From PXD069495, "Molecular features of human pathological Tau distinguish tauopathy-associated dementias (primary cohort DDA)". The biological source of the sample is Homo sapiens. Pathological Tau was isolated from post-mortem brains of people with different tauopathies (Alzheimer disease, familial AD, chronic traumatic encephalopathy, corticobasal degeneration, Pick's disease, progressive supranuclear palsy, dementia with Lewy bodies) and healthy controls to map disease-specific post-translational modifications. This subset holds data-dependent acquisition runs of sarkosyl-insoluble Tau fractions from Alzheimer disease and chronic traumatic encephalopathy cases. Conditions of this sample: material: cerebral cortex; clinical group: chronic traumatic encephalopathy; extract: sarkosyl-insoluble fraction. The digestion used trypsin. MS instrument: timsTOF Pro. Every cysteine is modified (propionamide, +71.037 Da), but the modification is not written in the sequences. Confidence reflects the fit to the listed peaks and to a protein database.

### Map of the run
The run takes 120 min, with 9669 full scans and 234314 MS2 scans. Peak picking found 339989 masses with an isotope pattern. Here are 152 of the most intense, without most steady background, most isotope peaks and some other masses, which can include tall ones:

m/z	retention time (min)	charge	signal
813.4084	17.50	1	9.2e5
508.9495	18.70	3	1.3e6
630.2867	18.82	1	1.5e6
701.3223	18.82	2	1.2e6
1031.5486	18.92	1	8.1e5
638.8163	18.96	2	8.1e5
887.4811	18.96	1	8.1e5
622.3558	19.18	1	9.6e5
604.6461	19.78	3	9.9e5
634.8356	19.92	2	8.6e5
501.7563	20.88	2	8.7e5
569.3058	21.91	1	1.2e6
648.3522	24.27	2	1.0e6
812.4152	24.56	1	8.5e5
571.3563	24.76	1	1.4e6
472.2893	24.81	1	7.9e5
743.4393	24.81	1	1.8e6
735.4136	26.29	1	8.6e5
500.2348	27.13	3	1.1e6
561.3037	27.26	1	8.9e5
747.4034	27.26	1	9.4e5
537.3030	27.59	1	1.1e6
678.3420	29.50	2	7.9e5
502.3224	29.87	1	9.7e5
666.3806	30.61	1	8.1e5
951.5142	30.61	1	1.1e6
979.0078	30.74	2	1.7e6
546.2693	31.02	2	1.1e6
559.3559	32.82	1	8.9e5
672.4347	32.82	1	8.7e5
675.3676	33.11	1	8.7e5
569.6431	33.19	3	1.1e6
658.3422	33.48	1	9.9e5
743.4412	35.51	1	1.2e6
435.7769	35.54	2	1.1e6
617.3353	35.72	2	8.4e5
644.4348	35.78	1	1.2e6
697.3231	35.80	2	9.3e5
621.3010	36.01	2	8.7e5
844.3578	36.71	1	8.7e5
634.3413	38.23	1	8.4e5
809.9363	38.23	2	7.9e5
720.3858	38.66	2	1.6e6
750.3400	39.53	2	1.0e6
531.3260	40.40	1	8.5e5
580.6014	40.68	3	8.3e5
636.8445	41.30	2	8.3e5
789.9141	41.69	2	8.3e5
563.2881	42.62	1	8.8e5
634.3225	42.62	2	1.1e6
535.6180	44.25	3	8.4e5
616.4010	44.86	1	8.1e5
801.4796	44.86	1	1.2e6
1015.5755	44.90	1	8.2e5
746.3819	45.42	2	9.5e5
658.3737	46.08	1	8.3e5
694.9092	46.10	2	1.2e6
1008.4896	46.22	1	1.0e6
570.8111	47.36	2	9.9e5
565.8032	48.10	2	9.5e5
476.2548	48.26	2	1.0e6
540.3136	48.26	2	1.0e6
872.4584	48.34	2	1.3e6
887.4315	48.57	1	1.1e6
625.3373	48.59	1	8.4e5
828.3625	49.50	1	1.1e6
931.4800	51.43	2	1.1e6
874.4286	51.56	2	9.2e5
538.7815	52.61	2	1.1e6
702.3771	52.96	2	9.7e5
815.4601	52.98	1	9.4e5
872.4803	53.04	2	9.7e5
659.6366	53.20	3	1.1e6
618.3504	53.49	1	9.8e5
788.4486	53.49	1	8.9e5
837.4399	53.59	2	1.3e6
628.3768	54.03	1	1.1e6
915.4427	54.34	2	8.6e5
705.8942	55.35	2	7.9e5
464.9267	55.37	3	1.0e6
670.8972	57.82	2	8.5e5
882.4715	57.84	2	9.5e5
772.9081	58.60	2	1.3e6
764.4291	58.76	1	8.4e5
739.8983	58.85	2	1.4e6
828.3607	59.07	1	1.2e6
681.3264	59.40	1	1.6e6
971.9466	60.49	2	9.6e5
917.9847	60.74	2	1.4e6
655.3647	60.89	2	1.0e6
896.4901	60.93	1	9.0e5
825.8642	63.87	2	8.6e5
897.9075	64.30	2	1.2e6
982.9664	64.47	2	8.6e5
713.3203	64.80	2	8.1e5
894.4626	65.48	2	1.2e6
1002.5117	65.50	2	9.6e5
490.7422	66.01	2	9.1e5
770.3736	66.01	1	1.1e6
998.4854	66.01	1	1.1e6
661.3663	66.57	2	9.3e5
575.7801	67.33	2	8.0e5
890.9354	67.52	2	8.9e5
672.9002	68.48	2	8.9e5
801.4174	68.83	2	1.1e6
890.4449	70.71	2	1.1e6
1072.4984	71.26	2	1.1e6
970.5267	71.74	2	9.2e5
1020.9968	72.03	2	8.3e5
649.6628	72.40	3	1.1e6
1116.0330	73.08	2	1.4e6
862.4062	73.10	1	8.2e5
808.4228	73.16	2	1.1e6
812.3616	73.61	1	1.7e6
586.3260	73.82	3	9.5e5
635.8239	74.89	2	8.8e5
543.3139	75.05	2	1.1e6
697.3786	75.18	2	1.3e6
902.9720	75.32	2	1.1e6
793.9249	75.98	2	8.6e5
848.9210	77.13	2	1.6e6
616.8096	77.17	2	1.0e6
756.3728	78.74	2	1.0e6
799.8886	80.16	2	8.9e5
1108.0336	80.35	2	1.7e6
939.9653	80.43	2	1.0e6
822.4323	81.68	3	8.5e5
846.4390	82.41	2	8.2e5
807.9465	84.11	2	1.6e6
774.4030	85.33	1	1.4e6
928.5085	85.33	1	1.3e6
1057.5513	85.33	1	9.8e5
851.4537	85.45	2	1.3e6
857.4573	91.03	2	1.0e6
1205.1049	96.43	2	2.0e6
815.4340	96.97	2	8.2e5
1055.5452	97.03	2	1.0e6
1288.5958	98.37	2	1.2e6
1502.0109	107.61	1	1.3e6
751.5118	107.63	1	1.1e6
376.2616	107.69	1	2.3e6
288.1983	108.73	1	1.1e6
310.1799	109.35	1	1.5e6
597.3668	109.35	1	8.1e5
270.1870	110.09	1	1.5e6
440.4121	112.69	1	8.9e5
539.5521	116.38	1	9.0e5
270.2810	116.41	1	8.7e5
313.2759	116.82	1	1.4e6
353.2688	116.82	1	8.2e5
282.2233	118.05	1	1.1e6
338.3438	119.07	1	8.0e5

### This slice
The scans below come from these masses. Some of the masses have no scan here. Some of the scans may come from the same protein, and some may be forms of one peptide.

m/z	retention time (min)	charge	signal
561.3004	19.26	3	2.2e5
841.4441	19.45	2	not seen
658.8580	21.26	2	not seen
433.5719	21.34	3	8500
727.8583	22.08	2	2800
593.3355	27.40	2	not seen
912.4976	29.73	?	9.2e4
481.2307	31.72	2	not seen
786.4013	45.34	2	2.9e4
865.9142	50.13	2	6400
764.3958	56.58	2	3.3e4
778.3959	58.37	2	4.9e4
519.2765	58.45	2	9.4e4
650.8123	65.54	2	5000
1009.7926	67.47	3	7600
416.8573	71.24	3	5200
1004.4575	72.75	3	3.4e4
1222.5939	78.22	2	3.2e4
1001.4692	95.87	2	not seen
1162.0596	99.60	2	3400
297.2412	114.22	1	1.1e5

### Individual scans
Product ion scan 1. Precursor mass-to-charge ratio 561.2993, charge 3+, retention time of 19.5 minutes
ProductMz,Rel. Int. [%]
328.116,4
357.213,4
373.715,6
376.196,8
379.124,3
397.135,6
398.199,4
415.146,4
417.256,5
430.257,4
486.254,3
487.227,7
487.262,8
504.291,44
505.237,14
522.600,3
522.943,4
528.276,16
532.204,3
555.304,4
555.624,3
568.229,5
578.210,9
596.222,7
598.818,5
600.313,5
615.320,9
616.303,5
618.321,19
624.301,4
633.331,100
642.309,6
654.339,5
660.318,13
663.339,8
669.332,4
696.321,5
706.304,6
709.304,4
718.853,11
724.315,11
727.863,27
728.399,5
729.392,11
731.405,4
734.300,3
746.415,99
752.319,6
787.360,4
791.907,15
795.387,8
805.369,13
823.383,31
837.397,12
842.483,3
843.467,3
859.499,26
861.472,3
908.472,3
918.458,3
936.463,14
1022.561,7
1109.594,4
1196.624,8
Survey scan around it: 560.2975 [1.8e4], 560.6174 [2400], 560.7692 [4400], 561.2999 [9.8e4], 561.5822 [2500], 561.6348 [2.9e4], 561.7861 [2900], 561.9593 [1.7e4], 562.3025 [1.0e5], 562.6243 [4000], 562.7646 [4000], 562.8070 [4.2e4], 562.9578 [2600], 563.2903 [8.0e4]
Annotated peaks:
417.256: y3
504.291: y4
633.331: y5
746.415: y6
373.715: y6(2+)
859.499: y7
430.257: y7(2+)
1022.561: y8
1109.594: y9
555.304: y9(2+)
1196.624: y10
598.818: y10(2+)
663.339: y11(2+)
727.863: y12(2+)
791.907: y13(2+)
528.276: y13(3+)
357.213: b3
486.254: b4
660.318: b6
823.383: b7
936.463: b8
487.262: y4-NH3
615.320: y5-H2O
616.303: y5-NH3
728.399: y6-H2O
729.392: y6-NH3
842.483: y7-NH3
654.339: y11-H2O(2+)
718.853: y12-H2O(2+)
642.309: b6-H2O
805.369: b7-H2O
918.458: b8-H2O
795.387: a7
908.472: a8
555.624: prec-NH3(3+)
487.227: internal-ESNR
Potential peptides:
- VKEESSYILESNRK | 0.99
From: Protein RUFY3 (RUFY3, Q7L099)

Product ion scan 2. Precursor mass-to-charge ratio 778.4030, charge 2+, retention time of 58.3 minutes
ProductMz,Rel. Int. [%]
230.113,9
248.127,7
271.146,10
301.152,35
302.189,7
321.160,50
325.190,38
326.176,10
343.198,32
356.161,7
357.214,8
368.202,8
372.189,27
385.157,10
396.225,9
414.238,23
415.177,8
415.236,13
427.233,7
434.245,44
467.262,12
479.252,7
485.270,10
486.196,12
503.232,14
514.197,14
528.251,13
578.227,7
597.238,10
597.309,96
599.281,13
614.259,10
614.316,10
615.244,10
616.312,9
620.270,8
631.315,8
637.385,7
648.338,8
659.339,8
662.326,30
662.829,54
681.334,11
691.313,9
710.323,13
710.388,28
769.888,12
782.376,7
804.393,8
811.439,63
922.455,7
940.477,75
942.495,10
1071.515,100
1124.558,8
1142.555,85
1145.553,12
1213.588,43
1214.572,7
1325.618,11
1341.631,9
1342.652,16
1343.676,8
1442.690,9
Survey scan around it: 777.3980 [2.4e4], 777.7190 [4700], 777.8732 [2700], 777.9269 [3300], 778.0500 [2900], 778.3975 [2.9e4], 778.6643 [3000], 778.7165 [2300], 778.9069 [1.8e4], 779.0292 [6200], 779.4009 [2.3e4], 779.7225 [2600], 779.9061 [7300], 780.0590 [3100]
Annotated peaks:
321.160: y2
434.245: y3
597.309: y4
710.388: y5
811.439: y6
940.477: y7
1071.515: y8
1142.555: y9
1213.588: y10
1341.631: y11
1442.690: y12
343.198: b3
414.238: b4
485.270: b5
616.312: b6
922.455: y7-H2O
1124.558: y9-H2O
662.326: y11-H2O(2+)
662.829: y11-NH3(2+)
325.190: b3-H2O
326.176: b3-NH3
396.225: b4-H2O
467.262: b5-H2O
599.281: b6-NH3
769.888: prec-NH3(2+)
230.113: internal-TQ
301.152: internal-TQA
372.189: internal-TQAA
Potential peptides:
- ITQAAMETIYLCK | 0.99
From: Protein RUFY3 (RUFY3, Q7L099)

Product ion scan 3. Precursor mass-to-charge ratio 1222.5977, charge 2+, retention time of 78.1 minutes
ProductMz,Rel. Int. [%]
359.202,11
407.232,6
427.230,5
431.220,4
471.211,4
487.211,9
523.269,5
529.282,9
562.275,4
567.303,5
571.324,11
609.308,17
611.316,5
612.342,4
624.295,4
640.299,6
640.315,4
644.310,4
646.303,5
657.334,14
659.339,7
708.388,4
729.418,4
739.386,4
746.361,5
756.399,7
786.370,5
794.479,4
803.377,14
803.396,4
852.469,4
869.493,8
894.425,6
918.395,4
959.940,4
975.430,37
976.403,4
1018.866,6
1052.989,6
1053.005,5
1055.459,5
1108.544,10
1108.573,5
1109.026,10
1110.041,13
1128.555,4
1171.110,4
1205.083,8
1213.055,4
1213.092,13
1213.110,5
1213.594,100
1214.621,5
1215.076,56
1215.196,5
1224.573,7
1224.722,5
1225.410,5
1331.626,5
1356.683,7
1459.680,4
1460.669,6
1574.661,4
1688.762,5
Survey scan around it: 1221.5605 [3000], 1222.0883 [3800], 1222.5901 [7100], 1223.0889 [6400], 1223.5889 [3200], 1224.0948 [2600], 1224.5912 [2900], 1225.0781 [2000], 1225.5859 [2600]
Annotated peaks: -
Potential peptides: unknown
Several fragments fit a peptide of similar m/z: QVLGQMVIDEELLGDGHSYSPR, 2+, precursor 1222.09. Ions: y3 359.202, y6 746.361, y7 803.377, b8 869.493, y9 975.430, y13 1459.680

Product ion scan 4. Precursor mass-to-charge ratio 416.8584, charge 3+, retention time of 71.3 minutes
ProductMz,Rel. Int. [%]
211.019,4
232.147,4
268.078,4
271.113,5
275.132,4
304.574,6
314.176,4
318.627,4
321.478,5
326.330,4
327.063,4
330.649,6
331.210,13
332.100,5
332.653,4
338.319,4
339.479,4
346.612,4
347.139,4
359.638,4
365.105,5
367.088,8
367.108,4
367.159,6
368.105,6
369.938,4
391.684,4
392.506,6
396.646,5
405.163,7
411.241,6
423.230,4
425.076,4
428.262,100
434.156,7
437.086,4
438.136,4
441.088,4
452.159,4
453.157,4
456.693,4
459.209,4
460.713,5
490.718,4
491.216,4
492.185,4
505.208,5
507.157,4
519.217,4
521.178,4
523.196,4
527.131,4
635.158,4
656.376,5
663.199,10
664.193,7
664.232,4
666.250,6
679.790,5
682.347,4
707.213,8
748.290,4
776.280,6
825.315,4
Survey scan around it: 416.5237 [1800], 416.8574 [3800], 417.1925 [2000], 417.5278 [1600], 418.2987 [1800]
Annotated peaks: -
Potential peptides: not identified

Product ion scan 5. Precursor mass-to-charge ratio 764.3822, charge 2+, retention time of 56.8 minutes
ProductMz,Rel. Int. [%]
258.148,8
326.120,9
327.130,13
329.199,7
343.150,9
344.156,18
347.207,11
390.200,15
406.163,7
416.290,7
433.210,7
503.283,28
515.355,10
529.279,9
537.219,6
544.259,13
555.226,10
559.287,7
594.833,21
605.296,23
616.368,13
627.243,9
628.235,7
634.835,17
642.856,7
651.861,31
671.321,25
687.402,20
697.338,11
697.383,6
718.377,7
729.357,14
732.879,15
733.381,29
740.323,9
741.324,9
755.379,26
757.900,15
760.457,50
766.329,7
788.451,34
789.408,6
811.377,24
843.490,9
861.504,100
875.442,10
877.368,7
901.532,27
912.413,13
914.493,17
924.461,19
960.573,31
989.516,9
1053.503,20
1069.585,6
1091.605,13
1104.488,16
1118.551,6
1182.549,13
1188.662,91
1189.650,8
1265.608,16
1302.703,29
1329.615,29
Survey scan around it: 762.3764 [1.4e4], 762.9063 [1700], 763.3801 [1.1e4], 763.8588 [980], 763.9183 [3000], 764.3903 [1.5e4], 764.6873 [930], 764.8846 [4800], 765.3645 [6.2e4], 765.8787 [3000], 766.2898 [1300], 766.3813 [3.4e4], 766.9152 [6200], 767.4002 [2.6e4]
Annotated peaks:
390.200: y3
503.283: y4
616.368: y5
687.402: y6
788.451: y7
901.532: y8
327.130: b4
627.243: b7
740.323: b8
912.413: b10
258.148: y2-NH3
1069.585: y10-NH3
755.379: prec-H2O(2+)
Potential peptides:
- GT(-18.01)EGDGQITAILDQK | 0.50
- GTE(-18.01)GDGQITAILDQK | 0.25
- GTEGD(-18.01)GQITAILDQK | 0.10
Positional isomers that this scan does not fully resolve.
From: Protein RUFY3 (RUFY3, Q7L099)

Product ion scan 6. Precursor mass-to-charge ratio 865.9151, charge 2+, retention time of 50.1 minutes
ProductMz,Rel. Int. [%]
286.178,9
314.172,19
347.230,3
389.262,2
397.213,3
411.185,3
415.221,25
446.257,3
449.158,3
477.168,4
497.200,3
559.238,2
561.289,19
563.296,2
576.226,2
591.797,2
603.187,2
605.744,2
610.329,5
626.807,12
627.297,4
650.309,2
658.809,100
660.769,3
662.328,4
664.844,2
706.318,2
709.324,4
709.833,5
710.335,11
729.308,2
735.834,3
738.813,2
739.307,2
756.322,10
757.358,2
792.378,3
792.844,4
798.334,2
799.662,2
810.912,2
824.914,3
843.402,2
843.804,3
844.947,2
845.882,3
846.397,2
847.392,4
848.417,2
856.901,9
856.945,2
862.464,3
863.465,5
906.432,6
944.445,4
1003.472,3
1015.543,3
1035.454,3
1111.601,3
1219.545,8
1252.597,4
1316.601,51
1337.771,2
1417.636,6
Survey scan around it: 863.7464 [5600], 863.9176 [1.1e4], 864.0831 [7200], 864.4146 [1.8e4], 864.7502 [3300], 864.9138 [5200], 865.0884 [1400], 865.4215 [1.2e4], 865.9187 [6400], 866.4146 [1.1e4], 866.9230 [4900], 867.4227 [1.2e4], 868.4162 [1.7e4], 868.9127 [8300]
Annotated peaks:
561.289: y5
662.328: y6
906.432: y8
1219.545: y11
1316.601: y12
658.809: y12(2+)
1417.636: y13
709.324: y13(2+)
314.172: b3
415.221: b4
626.807: y12-CH4SO(2+)
757.358: y14-NH3(2+)
792.378: y15-H2O(2+)
397.213: b4-H2O
286.178: a3
856.901: prec-H2O(2+)
411.185: internal-PPTD
Potential peptides:
- (+42.01)-SALTPPTDM(+15.99)PTPTTDK | 0.90
From: Protein RUFY3 (RUFY3, Q7L099)

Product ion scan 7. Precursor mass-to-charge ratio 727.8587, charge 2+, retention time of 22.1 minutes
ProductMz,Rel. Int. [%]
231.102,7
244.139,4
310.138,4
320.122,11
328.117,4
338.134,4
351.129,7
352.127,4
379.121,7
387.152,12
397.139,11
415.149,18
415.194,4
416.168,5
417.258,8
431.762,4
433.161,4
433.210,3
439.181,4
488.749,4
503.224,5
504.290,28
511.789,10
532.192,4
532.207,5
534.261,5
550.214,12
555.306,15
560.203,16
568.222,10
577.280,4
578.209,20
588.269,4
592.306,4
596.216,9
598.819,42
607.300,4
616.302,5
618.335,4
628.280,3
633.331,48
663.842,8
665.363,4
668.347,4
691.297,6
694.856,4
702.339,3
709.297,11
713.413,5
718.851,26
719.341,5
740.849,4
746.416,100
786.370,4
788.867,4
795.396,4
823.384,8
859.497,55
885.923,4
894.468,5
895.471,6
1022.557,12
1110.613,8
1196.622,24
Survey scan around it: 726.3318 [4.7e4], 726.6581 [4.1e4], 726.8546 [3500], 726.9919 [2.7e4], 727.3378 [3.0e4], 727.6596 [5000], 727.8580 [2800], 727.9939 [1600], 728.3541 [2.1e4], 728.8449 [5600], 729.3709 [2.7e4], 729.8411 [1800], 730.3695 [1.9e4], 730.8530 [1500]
Compared with scan 1, this peptide measures about 227.17 Da lighter. The peaks in common include scan 1's y4, y5, y6, y7, y8, y9(2+), y10 and y10(2+). Shifted by that mass: that scan's b7 to 596.216 (b5 here), b8 to 709.297 (b6 here).
Annotated peaks:
417.258: y3
504.290: y4
633.331: y5
746.416: y6
859.497: y7
1022.557: y8
511.789: y8(2+)
555.306: y9(2+)
1196.622: y10
598.819: y10(2+)
433.161: b4
596.216: b5
709.297: b6
616.302: y5-NH3
328.117: b3-H2O
415.149: b4-H2O
578.209: b5-H2O
691.297: b6-H2O
231.102: a2
568.222: a5
718.851: prec-H2O(2+)
719.341: prec-NH3(2+)
320.122: internal-SSY-H2O
338.134: internal-SSY
Potential peptides:
- EESSYILESNRK | 0.99
From: Protein RUFY3 (RUFY3, Q7L099)

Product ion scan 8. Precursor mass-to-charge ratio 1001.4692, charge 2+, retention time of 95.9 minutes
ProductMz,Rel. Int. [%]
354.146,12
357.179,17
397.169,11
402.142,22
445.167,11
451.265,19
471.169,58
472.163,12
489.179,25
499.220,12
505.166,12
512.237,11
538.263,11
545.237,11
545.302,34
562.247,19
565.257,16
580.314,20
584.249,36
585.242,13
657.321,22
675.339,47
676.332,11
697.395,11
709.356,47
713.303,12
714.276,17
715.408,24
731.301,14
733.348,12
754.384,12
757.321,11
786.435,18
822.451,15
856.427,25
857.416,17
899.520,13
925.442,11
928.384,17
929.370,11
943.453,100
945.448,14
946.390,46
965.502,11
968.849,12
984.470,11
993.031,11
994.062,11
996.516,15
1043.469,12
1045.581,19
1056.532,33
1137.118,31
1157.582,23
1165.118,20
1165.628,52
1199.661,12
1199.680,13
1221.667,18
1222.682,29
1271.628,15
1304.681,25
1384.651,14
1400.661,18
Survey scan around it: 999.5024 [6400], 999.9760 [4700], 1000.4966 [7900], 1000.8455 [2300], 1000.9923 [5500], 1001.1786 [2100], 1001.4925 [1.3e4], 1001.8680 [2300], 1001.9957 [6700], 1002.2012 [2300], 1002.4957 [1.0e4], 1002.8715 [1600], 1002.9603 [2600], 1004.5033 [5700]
Annotated peaks:
451.265: y3
580.314: y4
709.356: y5
856.427: y6
943.453: y7
1056.532: y8
1157.582: y9
1271.628: y10
1400.661: y11
402.142: b3
489.179: b4
731.301: b6
946.390: b8
925.442: y7-H2O
471.169: b4-H2O
584.249: b5-H2O
585.242: b5-NH3
713.303: b6-H2O
714.276: b6-NH3
928.384: b8-H2O
929.370: b8-NH3
357.179: internal-LEN
Potential peptides:
- (+42.01)-MNNSLENTISFEEYIR | 0.99
From: Transcriptional regulator QRICH1 (QRICH1, Q2TAL8)

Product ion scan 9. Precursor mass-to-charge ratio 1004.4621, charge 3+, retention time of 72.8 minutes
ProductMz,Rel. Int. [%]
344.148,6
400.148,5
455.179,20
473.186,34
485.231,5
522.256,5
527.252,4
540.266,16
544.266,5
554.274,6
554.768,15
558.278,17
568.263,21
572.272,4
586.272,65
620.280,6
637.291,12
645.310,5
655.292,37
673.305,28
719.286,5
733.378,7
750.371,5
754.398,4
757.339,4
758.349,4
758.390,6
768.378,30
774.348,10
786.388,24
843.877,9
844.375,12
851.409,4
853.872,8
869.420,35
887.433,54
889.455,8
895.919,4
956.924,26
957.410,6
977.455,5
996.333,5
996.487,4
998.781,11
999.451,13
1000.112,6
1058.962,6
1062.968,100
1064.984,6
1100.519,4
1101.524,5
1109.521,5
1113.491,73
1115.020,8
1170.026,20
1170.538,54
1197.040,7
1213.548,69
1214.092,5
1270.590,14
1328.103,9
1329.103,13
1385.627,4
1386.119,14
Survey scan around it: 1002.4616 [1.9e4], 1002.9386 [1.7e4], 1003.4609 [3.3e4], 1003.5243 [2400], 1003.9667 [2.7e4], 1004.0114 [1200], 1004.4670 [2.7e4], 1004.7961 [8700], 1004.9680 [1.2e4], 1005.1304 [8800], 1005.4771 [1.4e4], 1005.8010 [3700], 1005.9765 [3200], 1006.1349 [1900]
Annotated peaks:
620.280: y5
554.274: y9(2+)
843.877: y14(2+)
956.924: y16(2+)
1062.968: y18(2+)
1113.491: y19(2+)
1170.026: y20(2+)
1213.548: y21(2+)
473.186: b4
586.272: b5
673.305: b6
786.388: b7
887.433: b8
455.179: b4-H2O
568.263: b5-H2O
655.292: b6-H2O
768.378: b7-H2O
869.420: b8-H2O
558.278: a5
645.310: a6
758.390: a7
998.781: prec-NH3(3+)
844.375: y14(2+) M+1
1170.538: y20(2+) M+1
Potential peptides:
- ELDDISLTPDPEPTHEDPNYLMANER | 0.90
From: Protein RUFY3 (RUFY3, Q7L099)

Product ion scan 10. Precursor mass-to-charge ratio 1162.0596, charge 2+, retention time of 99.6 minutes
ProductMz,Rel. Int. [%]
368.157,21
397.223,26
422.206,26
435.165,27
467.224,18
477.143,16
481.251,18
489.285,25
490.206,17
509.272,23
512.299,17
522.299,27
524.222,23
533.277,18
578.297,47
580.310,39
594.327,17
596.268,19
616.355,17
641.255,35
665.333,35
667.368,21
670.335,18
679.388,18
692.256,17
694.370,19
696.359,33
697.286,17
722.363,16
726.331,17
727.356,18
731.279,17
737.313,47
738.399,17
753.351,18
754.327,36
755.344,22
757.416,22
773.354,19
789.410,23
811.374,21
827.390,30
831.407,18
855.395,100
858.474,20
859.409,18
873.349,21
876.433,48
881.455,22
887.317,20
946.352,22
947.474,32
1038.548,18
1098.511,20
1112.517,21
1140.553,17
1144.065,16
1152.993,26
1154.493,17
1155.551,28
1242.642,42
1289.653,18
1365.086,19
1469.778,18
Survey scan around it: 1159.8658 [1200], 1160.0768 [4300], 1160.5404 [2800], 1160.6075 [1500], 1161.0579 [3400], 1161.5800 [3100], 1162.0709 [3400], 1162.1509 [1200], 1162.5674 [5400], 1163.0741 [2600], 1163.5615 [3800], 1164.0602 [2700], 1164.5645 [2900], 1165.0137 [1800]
Annotated peaks:
368.157: y2
481.251: y3
578.297: y4
665.333: y5
876.433: y7
947.474: y8
1242.642: y11
641.255: b5
754.327: b6
855.395: b7
859.409: y7-NH3
737.313: b6-NH3
827.390: a7
397.223: internal-PIW
509.272: internal-PNSPI
Potential peptides:
- NDTFYLTPEPVVAPNSPIWY | 0.99
From: Transcriptional regulator QRICH1 (QRICH1, Q2TAL8)

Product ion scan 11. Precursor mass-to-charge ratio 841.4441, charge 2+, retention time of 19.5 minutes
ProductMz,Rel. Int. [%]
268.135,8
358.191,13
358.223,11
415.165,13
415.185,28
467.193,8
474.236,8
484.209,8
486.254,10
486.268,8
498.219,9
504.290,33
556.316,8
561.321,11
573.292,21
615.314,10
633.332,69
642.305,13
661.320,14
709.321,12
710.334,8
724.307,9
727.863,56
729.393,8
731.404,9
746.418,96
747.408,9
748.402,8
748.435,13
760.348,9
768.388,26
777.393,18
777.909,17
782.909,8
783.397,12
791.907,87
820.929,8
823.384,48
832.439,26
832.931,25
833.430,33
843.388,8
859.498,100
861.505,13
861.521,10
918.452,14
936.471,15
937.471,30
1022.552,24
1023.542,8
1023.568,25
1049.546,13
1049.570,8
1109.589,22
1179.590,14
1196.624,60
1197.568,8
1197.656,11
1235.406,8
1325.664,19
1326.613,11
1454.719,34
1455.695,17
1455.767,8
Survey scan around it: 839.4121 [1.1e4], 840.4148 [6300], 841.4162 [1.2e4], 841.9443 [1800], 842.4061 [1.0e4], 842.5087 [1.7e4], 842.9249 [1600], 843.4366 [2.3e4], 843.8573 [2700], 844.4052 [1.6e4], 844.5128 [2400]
Same neutral mass as scan 1, at another charge and at about the same time. The peaks in common include scan 1's y5, y6, y7, y8, y9, y10, y12(2+) and y13(2+).
Annotated peaks:
504.290: y4
633.332: y5
746.418: y6
859.498: y7
1022.552: y8
1109.589: y9
1196.624: y10
1325.664: y11
1454.719: y12
727.863: y12(2+)
791.907: y13(2+)
486.254: b4
573.292: b5
823.384: b7
936.471: b8
1049.546: b9
768.388: b13(2+)
615.314: y5-H2O
729.393: y6-NH3
1179.590: y10-NH3
782.909: y13-H2O(2+)
783.397: y13-NH3(2+)
642.305: b6-H2O
918.452: b8-H2O
832.439: prec-H2O(2+)
832.931: prec-NH3(2+)
833.430: prec-NH3(2+) M+1
Potential peptides:
- VKEESSYILESNRK | 0.99
From: Protein RUFY3 (RUFY3, Q7L099)

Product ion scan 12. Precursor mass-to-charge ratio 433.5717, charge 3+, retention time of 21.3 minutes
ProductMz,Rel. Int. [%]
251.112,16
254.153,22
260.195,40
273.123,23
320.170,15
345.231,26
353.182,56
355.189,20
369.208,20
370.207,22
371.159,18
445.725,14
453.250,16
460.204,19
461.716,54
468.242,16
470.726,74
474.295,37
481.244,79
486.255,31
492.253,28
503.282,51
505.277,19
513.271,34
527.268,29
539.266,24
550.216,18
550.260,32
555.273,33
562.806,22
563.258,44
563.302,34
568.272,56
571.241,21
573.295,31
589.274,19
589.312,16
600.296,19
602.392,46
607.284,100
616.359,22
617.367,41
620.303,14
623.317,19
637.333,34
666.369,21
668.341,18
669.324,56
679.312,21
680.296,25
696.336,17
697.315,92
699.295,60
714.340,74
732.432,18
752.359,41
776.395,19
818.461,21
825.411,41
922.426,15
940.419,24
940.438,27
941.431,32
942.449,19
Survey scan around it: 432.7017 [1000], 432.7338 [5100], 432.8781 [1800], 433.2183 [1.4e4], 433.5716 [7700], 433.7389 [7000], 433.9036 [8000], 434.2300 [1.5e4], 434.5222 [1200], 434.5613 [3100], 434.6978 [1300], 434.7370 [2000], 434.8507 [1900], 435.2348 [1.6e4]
Annotated peaks:
474.295: y4
602.392: y5
818.461: y7
353.182: b3
481.244: b4
568.272: b5
697.315: b6
825.411: b7
940.438: b8
470.726: b8(2+)
527.268: b9(2+)
550.260: b5-H2O
679.312: b6-H2O
680.296: b6-NH3
922.426: b8-H2O
461.716: b8-H2O(2+)
453.250: a4
669.324: a6
460.204: internal-SEKD
486.255: internal-EKDL
Potential peptides:
- QLE(-18.01)QSEKDLVK | 0.70
- QLEQS(-18.01)EKDLVK | 0.10
- QLEQSE(-18.01)KDLVK | 0.05
Positional isomers that this scan does not fully resolve.
From: Protein RUFY3 (RUFY3, Q7L099)

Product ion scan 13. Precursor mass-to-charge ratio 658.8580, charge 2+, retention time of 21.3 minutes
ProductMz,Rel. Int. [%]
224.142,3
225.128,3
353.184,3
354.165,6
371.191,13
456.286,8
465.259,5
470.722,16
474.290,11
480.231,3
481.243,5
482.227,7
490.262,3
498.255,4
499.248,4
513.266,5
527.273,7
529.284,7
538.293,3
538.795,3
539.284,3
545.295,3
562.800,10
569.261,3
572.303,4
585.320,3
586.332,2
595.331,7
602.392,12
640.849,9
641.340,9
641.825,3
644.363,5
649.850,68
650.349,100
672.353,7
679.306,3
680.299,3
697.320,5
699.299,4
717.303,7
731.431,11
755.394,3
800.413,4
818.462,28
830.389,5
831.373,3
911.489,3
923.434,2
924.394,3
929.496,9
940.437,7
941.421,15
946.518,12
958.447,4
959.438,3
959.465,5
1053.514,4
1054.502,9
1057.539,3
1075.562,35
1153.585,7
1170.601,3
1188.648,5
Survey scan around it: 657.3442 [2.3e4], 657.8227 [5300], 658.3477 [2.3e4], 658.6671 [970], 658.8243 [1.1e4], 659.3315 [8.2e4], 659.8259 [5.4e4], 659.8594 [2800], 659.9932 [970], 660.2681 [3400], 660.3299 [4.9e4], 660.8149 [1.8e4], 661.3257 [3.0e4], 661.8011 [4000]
Annotated peaks:
474.290: y4
602.392: y5
731.431: y6
818.462: y7
946.518: y8
1075.562: y9
1188.648: y10
371.191: b3
499.248: b4
958.447: b8
1170.601: b10
456.286: y4-H2O
929.496: y8-NH3
529.284: y9-H2O(2+)
224.142: b2-H2O
353.184: b3-H2O
354.165: b3-NH3
481.243: b4-H2O
482.227: b4-NH3
569.261: b5-NH3
697.320: b6-H2O
940.437: b8-H2O
941.421: b8-NH3
470.722: b8-H2O(2+)
1053.514: b9-H2O
1054.502: b9-NH3
1153.585: b10-NH3
649.850: prec-H2O(2+)
650.349: prec-NH3(2+)
Potential peptides:
- QLEQSEKDLVK | 0.99
From: Protein RUFY3 (RUFY3, Q7L099)

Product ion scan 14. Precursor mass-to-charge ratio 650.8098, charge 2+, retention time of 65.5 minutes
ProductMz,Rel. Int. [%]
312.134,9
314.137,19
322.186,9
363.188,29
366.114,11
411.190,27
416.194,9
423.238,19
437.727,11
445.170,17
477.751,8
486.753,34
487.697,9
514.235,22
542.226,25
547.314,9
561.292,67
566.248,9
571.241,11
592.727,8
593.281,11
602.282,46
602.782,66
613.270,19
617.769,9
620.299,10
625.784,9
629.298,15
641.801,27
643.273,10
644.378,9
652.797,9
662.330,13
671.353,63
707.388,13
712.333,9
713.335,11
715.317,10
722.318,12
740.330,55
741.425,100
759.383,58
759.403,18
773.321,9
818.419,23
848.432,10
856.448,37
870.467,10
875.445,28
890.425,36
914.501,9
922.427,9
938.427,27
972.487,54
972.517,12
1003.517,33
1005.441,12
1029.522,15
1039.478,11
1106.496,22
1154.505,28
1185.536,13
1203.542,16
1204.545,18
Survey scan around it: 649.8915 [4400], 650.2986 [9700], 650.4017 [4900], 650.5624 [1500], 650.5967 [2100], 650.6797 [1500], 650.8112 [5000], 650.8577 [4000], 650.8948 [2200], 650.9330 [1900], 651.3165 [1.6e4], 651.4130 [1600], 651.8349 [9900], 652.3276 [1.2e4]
Annotated peaks:
363.188: y3
561.292: y5
662.330: y6
759.383: y7
890.425: y8
1005.441: y9
1106.496: y10
1203.542: y11
602.282: y11(2+)
411.190: b4
542.226: b5
740.330: b7
938.427: b9
1039.478: b10
1154.505: b11
1185.536: y11-H2O
593.281: y11-H2O(2+)
722.318: b7-H2O
514.235: a5
712.333: a7
641.801: prec-H2O(2+)
314.137: internal-PTD
643.273: internal-PTDMPT
602.782: y11(2+) M+1
1204.545: y11 M+1
Potential peptides:
- PPTDMPTPTTDK | 0.99
From: Protein RUFY3 (RUFY3, Q7L099)

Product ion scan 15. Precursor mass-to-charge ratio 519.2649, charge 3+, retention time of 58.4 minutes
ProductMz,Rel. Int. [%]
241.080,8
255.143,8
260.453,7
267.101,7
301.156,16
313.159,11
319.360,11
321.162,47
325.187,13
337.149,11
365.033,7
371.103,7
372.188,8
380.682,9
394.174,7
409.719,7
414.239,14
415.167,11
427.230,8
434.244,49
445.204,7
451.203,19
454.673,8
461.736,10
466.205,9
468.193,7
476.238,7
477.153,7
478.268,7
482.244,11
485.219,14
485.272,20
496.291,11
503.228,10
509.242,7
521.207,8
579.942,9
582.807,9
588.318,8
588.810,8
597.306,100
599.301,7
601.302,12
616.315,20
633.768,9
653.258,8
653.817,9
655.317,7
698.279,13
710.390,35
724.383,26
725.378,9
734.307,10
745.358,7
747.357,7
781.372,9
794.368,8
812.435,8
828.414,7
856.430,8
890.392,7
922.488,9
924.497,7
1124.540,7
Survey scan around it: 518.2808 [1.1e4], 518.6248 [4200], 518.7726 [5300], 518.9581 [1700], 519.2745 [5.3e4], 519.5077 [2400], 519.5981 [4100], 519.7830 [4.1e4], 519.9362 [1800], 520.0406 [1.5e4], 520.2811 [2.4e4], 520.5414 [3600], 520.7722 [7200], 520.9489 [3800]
Same neutral mass as scan 2, in a different charge state and at about the same time. Recurring here: that scan's b4, b5, b6, y2, y3, y4 and y5.
Annotated peaks:
321.162: y2
434.244: y3
597.306: y4
710.390: y5
414.239: b4
485.272: b5
616.315: b6
745.358: b7
922.488: y7-H2O
461.736: y7-H2O(2+)
1124.540: y9-H2O
325.187: b3-H2O
588.318: a6
372.188: internal-TQAA
451.203: internal-YLC
Potential peptides:
- ITQAAMETIYLCK | 0.99
From: Protein RUFY3 (RUFY3, Q7L099)

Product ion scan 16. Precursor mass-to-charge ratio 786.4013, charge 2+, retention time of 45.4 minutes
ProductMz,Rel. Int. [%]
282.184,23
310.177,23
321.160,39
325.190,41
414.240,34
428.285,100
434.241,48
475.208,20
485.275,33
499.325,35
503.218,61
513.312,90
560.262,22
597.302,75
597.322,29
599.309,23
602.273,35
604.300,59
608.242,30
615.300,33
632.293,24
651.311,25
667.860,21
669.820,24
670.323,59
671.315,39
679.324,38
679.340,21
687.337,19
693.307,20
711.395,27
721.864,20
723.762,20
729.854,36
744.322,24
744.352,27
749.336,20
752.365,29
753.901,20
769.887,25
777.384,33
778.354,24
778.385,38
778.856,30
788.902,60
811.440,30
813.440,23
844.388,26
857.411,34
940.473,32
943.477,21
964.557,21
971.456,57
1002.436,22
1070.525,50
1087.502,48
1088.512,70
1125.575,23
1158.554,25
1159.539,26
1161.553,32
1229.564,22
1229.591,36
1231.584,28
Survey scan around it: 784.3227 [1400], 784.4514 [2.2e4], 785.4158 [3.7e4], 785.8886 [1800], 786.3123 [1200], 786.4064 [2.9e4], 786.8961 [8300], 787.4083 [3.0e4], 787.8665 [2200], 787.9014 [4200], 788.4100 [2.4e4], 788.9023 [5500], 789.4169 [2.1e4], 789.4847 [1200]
Compared with scan 2, the neutral mass is about 16.00 Da heavier. Shared peaks include scan 2's b4, b5, y2, y3, y4, y6 and y7. Shifted by that mass: scan 2's y8 to 1087.502, y9 to 1158.554, y10 to 1229.591.
Annotated peaks:
321.160: y2
434.241: y3
597.302: y4
811.440: y6
940.473: y7
1087.502: y8
1158.554: y9
1229.591: y10
615.300: y10(2+)
679.324: y11(2+)
729.854: y12(2+)
414.240: b4
485.275: b5
670.323: y11-H2O(2+)
325.190: b3-H2O
744.322: b7-NH3
844.388: b8-H2O
777.384: prec-H2O(2+)
Potential peptides:
- ITQAAM(+15.99)ETIYLCK | 0.99
From: Protein RUFY3 (RUFY3, Q7L099)

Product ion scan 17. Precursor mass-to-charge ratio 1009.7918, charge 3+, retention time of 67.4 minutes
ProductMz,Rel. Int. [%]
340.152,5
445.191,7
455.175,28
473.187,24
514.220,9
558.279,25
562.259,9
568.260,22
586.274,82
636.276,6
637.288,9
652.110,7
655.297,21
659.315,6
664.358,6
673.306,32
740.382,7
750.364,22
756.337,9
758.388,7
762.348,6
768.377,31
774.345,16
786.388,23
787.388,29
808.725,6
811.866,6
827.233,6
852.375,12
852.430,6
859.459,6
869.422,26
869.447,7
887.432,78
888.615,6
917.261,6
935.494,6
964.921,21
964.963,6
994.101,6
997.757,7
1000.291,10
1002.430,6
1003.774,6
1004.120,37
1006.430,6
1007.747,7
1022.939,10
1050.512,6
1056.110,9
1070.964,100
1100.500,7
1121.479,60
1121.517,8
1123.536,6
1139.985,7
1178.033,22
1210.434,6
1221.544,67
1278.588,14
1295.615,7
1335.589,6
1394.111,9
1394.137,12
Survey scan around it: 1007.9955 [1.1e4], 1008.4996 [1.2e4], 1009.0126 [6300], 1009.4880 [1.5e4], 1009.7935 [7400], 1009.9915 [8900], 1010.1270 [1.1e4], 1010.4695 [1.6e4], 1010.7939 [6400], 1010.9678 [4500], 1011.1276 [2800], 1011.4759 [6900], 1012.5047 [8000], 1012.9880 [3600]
Compared with scan 9, this peptide measures about 15.99 Da heavier. The peaks in common include that scan's b4, b5, b6, b7 and b8. Shifted by that mass, divided by the ion's charge: that scan's y5 to 636.276, y9(2+) to 562.259, y16(2+) to 964.921, y18(2+) to 1070.964, y19(2+) to 1121.479.
Annotated peaks:
636.276: y5
1123.536: y9
562.259: y9(2+)
964.921: y16(2+)
1070.964: y18(2+)
1121.479: y19(2+)
1178.033: y20(2+)
1221.544: y21(2+)
1335.589: y23(2+)
473.187: b4
586.274: b5
673.306: b6
786.388: b7
887.432: b8
1139.985: b20(2+)
340.152: b3-H2O
455.175: b4-H2O
568.260: b5-H2O
655.297: b6-H2O
768.377: b7-H2O
869.422: b8-H2O
445.191: a4
558.279: a5
758.388: a7
1003.774: prec-H2O(3+)
1004.120: prec-NH3(3+)
Potential peptides:
- ELDDISLTPDPEPTHEDPNYLM(+15.99)ANER | 0.90
From: Protein RUFY3 (RUFY3, Q7L099)

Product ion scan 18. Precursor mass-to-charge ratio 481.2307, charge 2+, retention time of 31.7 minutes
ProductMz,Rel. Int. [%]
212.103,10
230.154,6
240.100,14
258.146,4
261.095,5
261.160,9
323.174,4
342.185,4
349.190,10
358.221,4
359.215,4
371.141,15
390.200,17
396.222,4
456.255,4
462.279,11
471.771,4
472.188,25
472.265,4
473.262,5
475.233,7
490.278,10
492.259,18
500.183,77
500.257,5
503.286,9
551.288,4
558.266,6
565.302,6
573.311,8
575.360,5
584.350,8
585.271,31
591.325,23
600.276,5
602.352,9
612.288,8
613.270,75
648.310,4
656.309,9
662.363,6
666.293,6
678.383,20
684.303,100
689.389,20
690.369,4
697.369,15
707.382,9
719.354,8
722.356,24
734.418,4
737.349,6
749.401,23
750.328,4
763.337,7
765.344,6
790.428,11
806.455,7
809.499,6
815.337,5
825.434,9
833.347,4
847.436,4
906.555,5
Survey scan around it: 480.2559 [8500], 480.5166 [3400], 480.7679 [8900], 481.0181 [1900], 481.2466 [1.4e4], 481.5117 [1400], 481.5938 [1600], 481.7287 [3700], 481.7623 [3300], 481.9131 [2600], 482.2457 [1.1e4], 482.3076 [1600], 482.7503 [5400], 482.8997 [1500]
Annotated peaks:
349.190: y3
462.279: y4
591.325: y5
722.356: y6
240.100: b2
371.141: b3
500.183: b4
613.270: b5
684.303: b6
815.337: b7
573.311: y5-H2O
666.293: b6-H2O
212.103: a2
472.188: a4
585.271: a5
656.309: a6
Potential peptides:
- QE(-18.01)MELAMK | 0.85
From: Protein RUFY3 (RUFY3, Q7L099)

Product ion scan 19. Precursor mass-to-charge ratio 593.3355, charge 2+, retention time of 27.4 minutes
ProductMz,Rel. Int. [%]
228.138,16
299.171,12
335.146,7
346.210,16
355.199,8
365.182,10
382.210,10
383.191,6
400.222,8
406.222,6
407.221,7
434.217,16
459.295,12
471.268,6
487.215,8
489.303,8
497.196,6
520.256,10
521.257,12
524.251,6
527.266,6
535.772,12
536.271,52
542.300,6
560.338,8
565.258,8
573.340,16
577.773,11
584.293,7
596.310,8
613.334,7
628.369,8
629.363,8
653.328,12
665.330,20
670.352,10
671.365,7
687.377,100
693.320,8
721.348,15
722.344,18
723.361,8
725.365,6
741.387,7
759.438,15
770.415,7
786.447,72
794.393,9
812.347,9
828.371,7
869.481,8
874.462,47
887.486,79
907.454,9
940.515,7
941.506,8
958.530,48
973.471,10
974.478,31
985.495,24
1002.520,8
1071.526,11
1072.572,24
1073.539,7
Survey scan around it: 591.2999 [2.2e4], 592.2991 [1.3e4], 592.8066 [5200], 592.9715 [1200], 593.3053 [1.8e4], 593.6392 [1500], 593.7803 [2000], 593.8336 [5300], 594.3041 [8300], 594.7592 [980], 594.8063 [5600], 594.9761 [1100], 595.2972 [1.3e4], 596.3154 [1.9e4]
Annotated peaks:
346.210: y3
459.295: y4
573.340: y5
687.377: y6
786.447: y7
887.486: y8
958.530: y9
1072.572: y10
228.138: b2
299.171: b3
400.222: b4
613.334: b6
670.352: y6-NH3
869.481: y8-H2O
940.515: y9-H2O
941.506: y9-NH3
382.210: b4-H2O
383.191: b4-NH3
596.310: b6-NH3
Potential peptides:
- LNATVNNLQAK | 0.99
From: Protein RUFY3 (RUFY3, Q7L099)

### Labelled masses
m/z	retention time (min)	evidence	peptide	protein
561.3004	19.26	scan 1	VKEESSYILESNRK	RUFY3
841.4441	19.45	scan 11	VKEESSYILESNRK	RUFY3
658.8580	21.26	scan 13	QLEQSEKDLVK	RUFY3
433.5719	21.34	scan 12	QLE(-18.01)QSEKDLVK (site uncertain)	RUFY3
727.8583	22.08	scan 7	EESSYILESNRK	RUFY3
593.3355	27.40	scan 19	LNATVNNLQAK	RUFY3
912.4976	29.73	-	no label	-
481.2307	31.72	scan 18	QE(-18.01)MELAMK	RUFY3
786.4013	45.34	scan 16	ITQAAM(+15.99)ETIYLCK	RUFY3
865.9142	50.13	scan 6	(+42.01)-SALTPPTDM(+15.99)PTPTTDK	RUFY3
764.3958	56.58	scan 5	GT(-18.01)EGDGQITAILDQK (site uncertain)	RUFY3
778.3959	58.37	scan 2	ITQAAMETIYLCK	RUFY3
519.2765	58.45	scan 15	ITQAAMETIYLCK	RUFY3
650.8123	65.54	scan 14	PPTDMPTPTTDK	RUFY3
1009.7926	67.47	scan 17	ELDDISLTPDPEPTHEDPNYLM(+15.99)ANER	RUFY3
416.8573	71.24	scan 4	no label	-
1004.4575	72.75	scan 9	ELDDISLTPDPEPTHEDPNYLMANER	RUFY3
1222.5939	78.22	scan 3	no label	-
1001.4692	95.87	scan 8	(+42.01)-MNNSLENTISFEEYIR	QRICH1
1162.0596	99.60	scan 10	NDTFYLTPEPVVAPNSPIWY	QRICH1
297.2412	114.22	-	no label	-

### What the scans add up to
- Scans 1, 2, 5, 6, 7, 9, 11, 12, 13, 14, 15, 16, 17, 18 and 19: 10 peptides of Protein RUFY3 (RUFY3, Q7L099). These scans cover residues 2-30, 44-69, 250-264, 274-284, 316-329, 371-378 and 442-452 of its 469 residues.
- Scans 8 and 10: 2 peptides of Transcriptional regulator QRICH1 (QRICH1, Q2TAL8). These scans cover residues 1-16 and 721-740 of its 776 residues.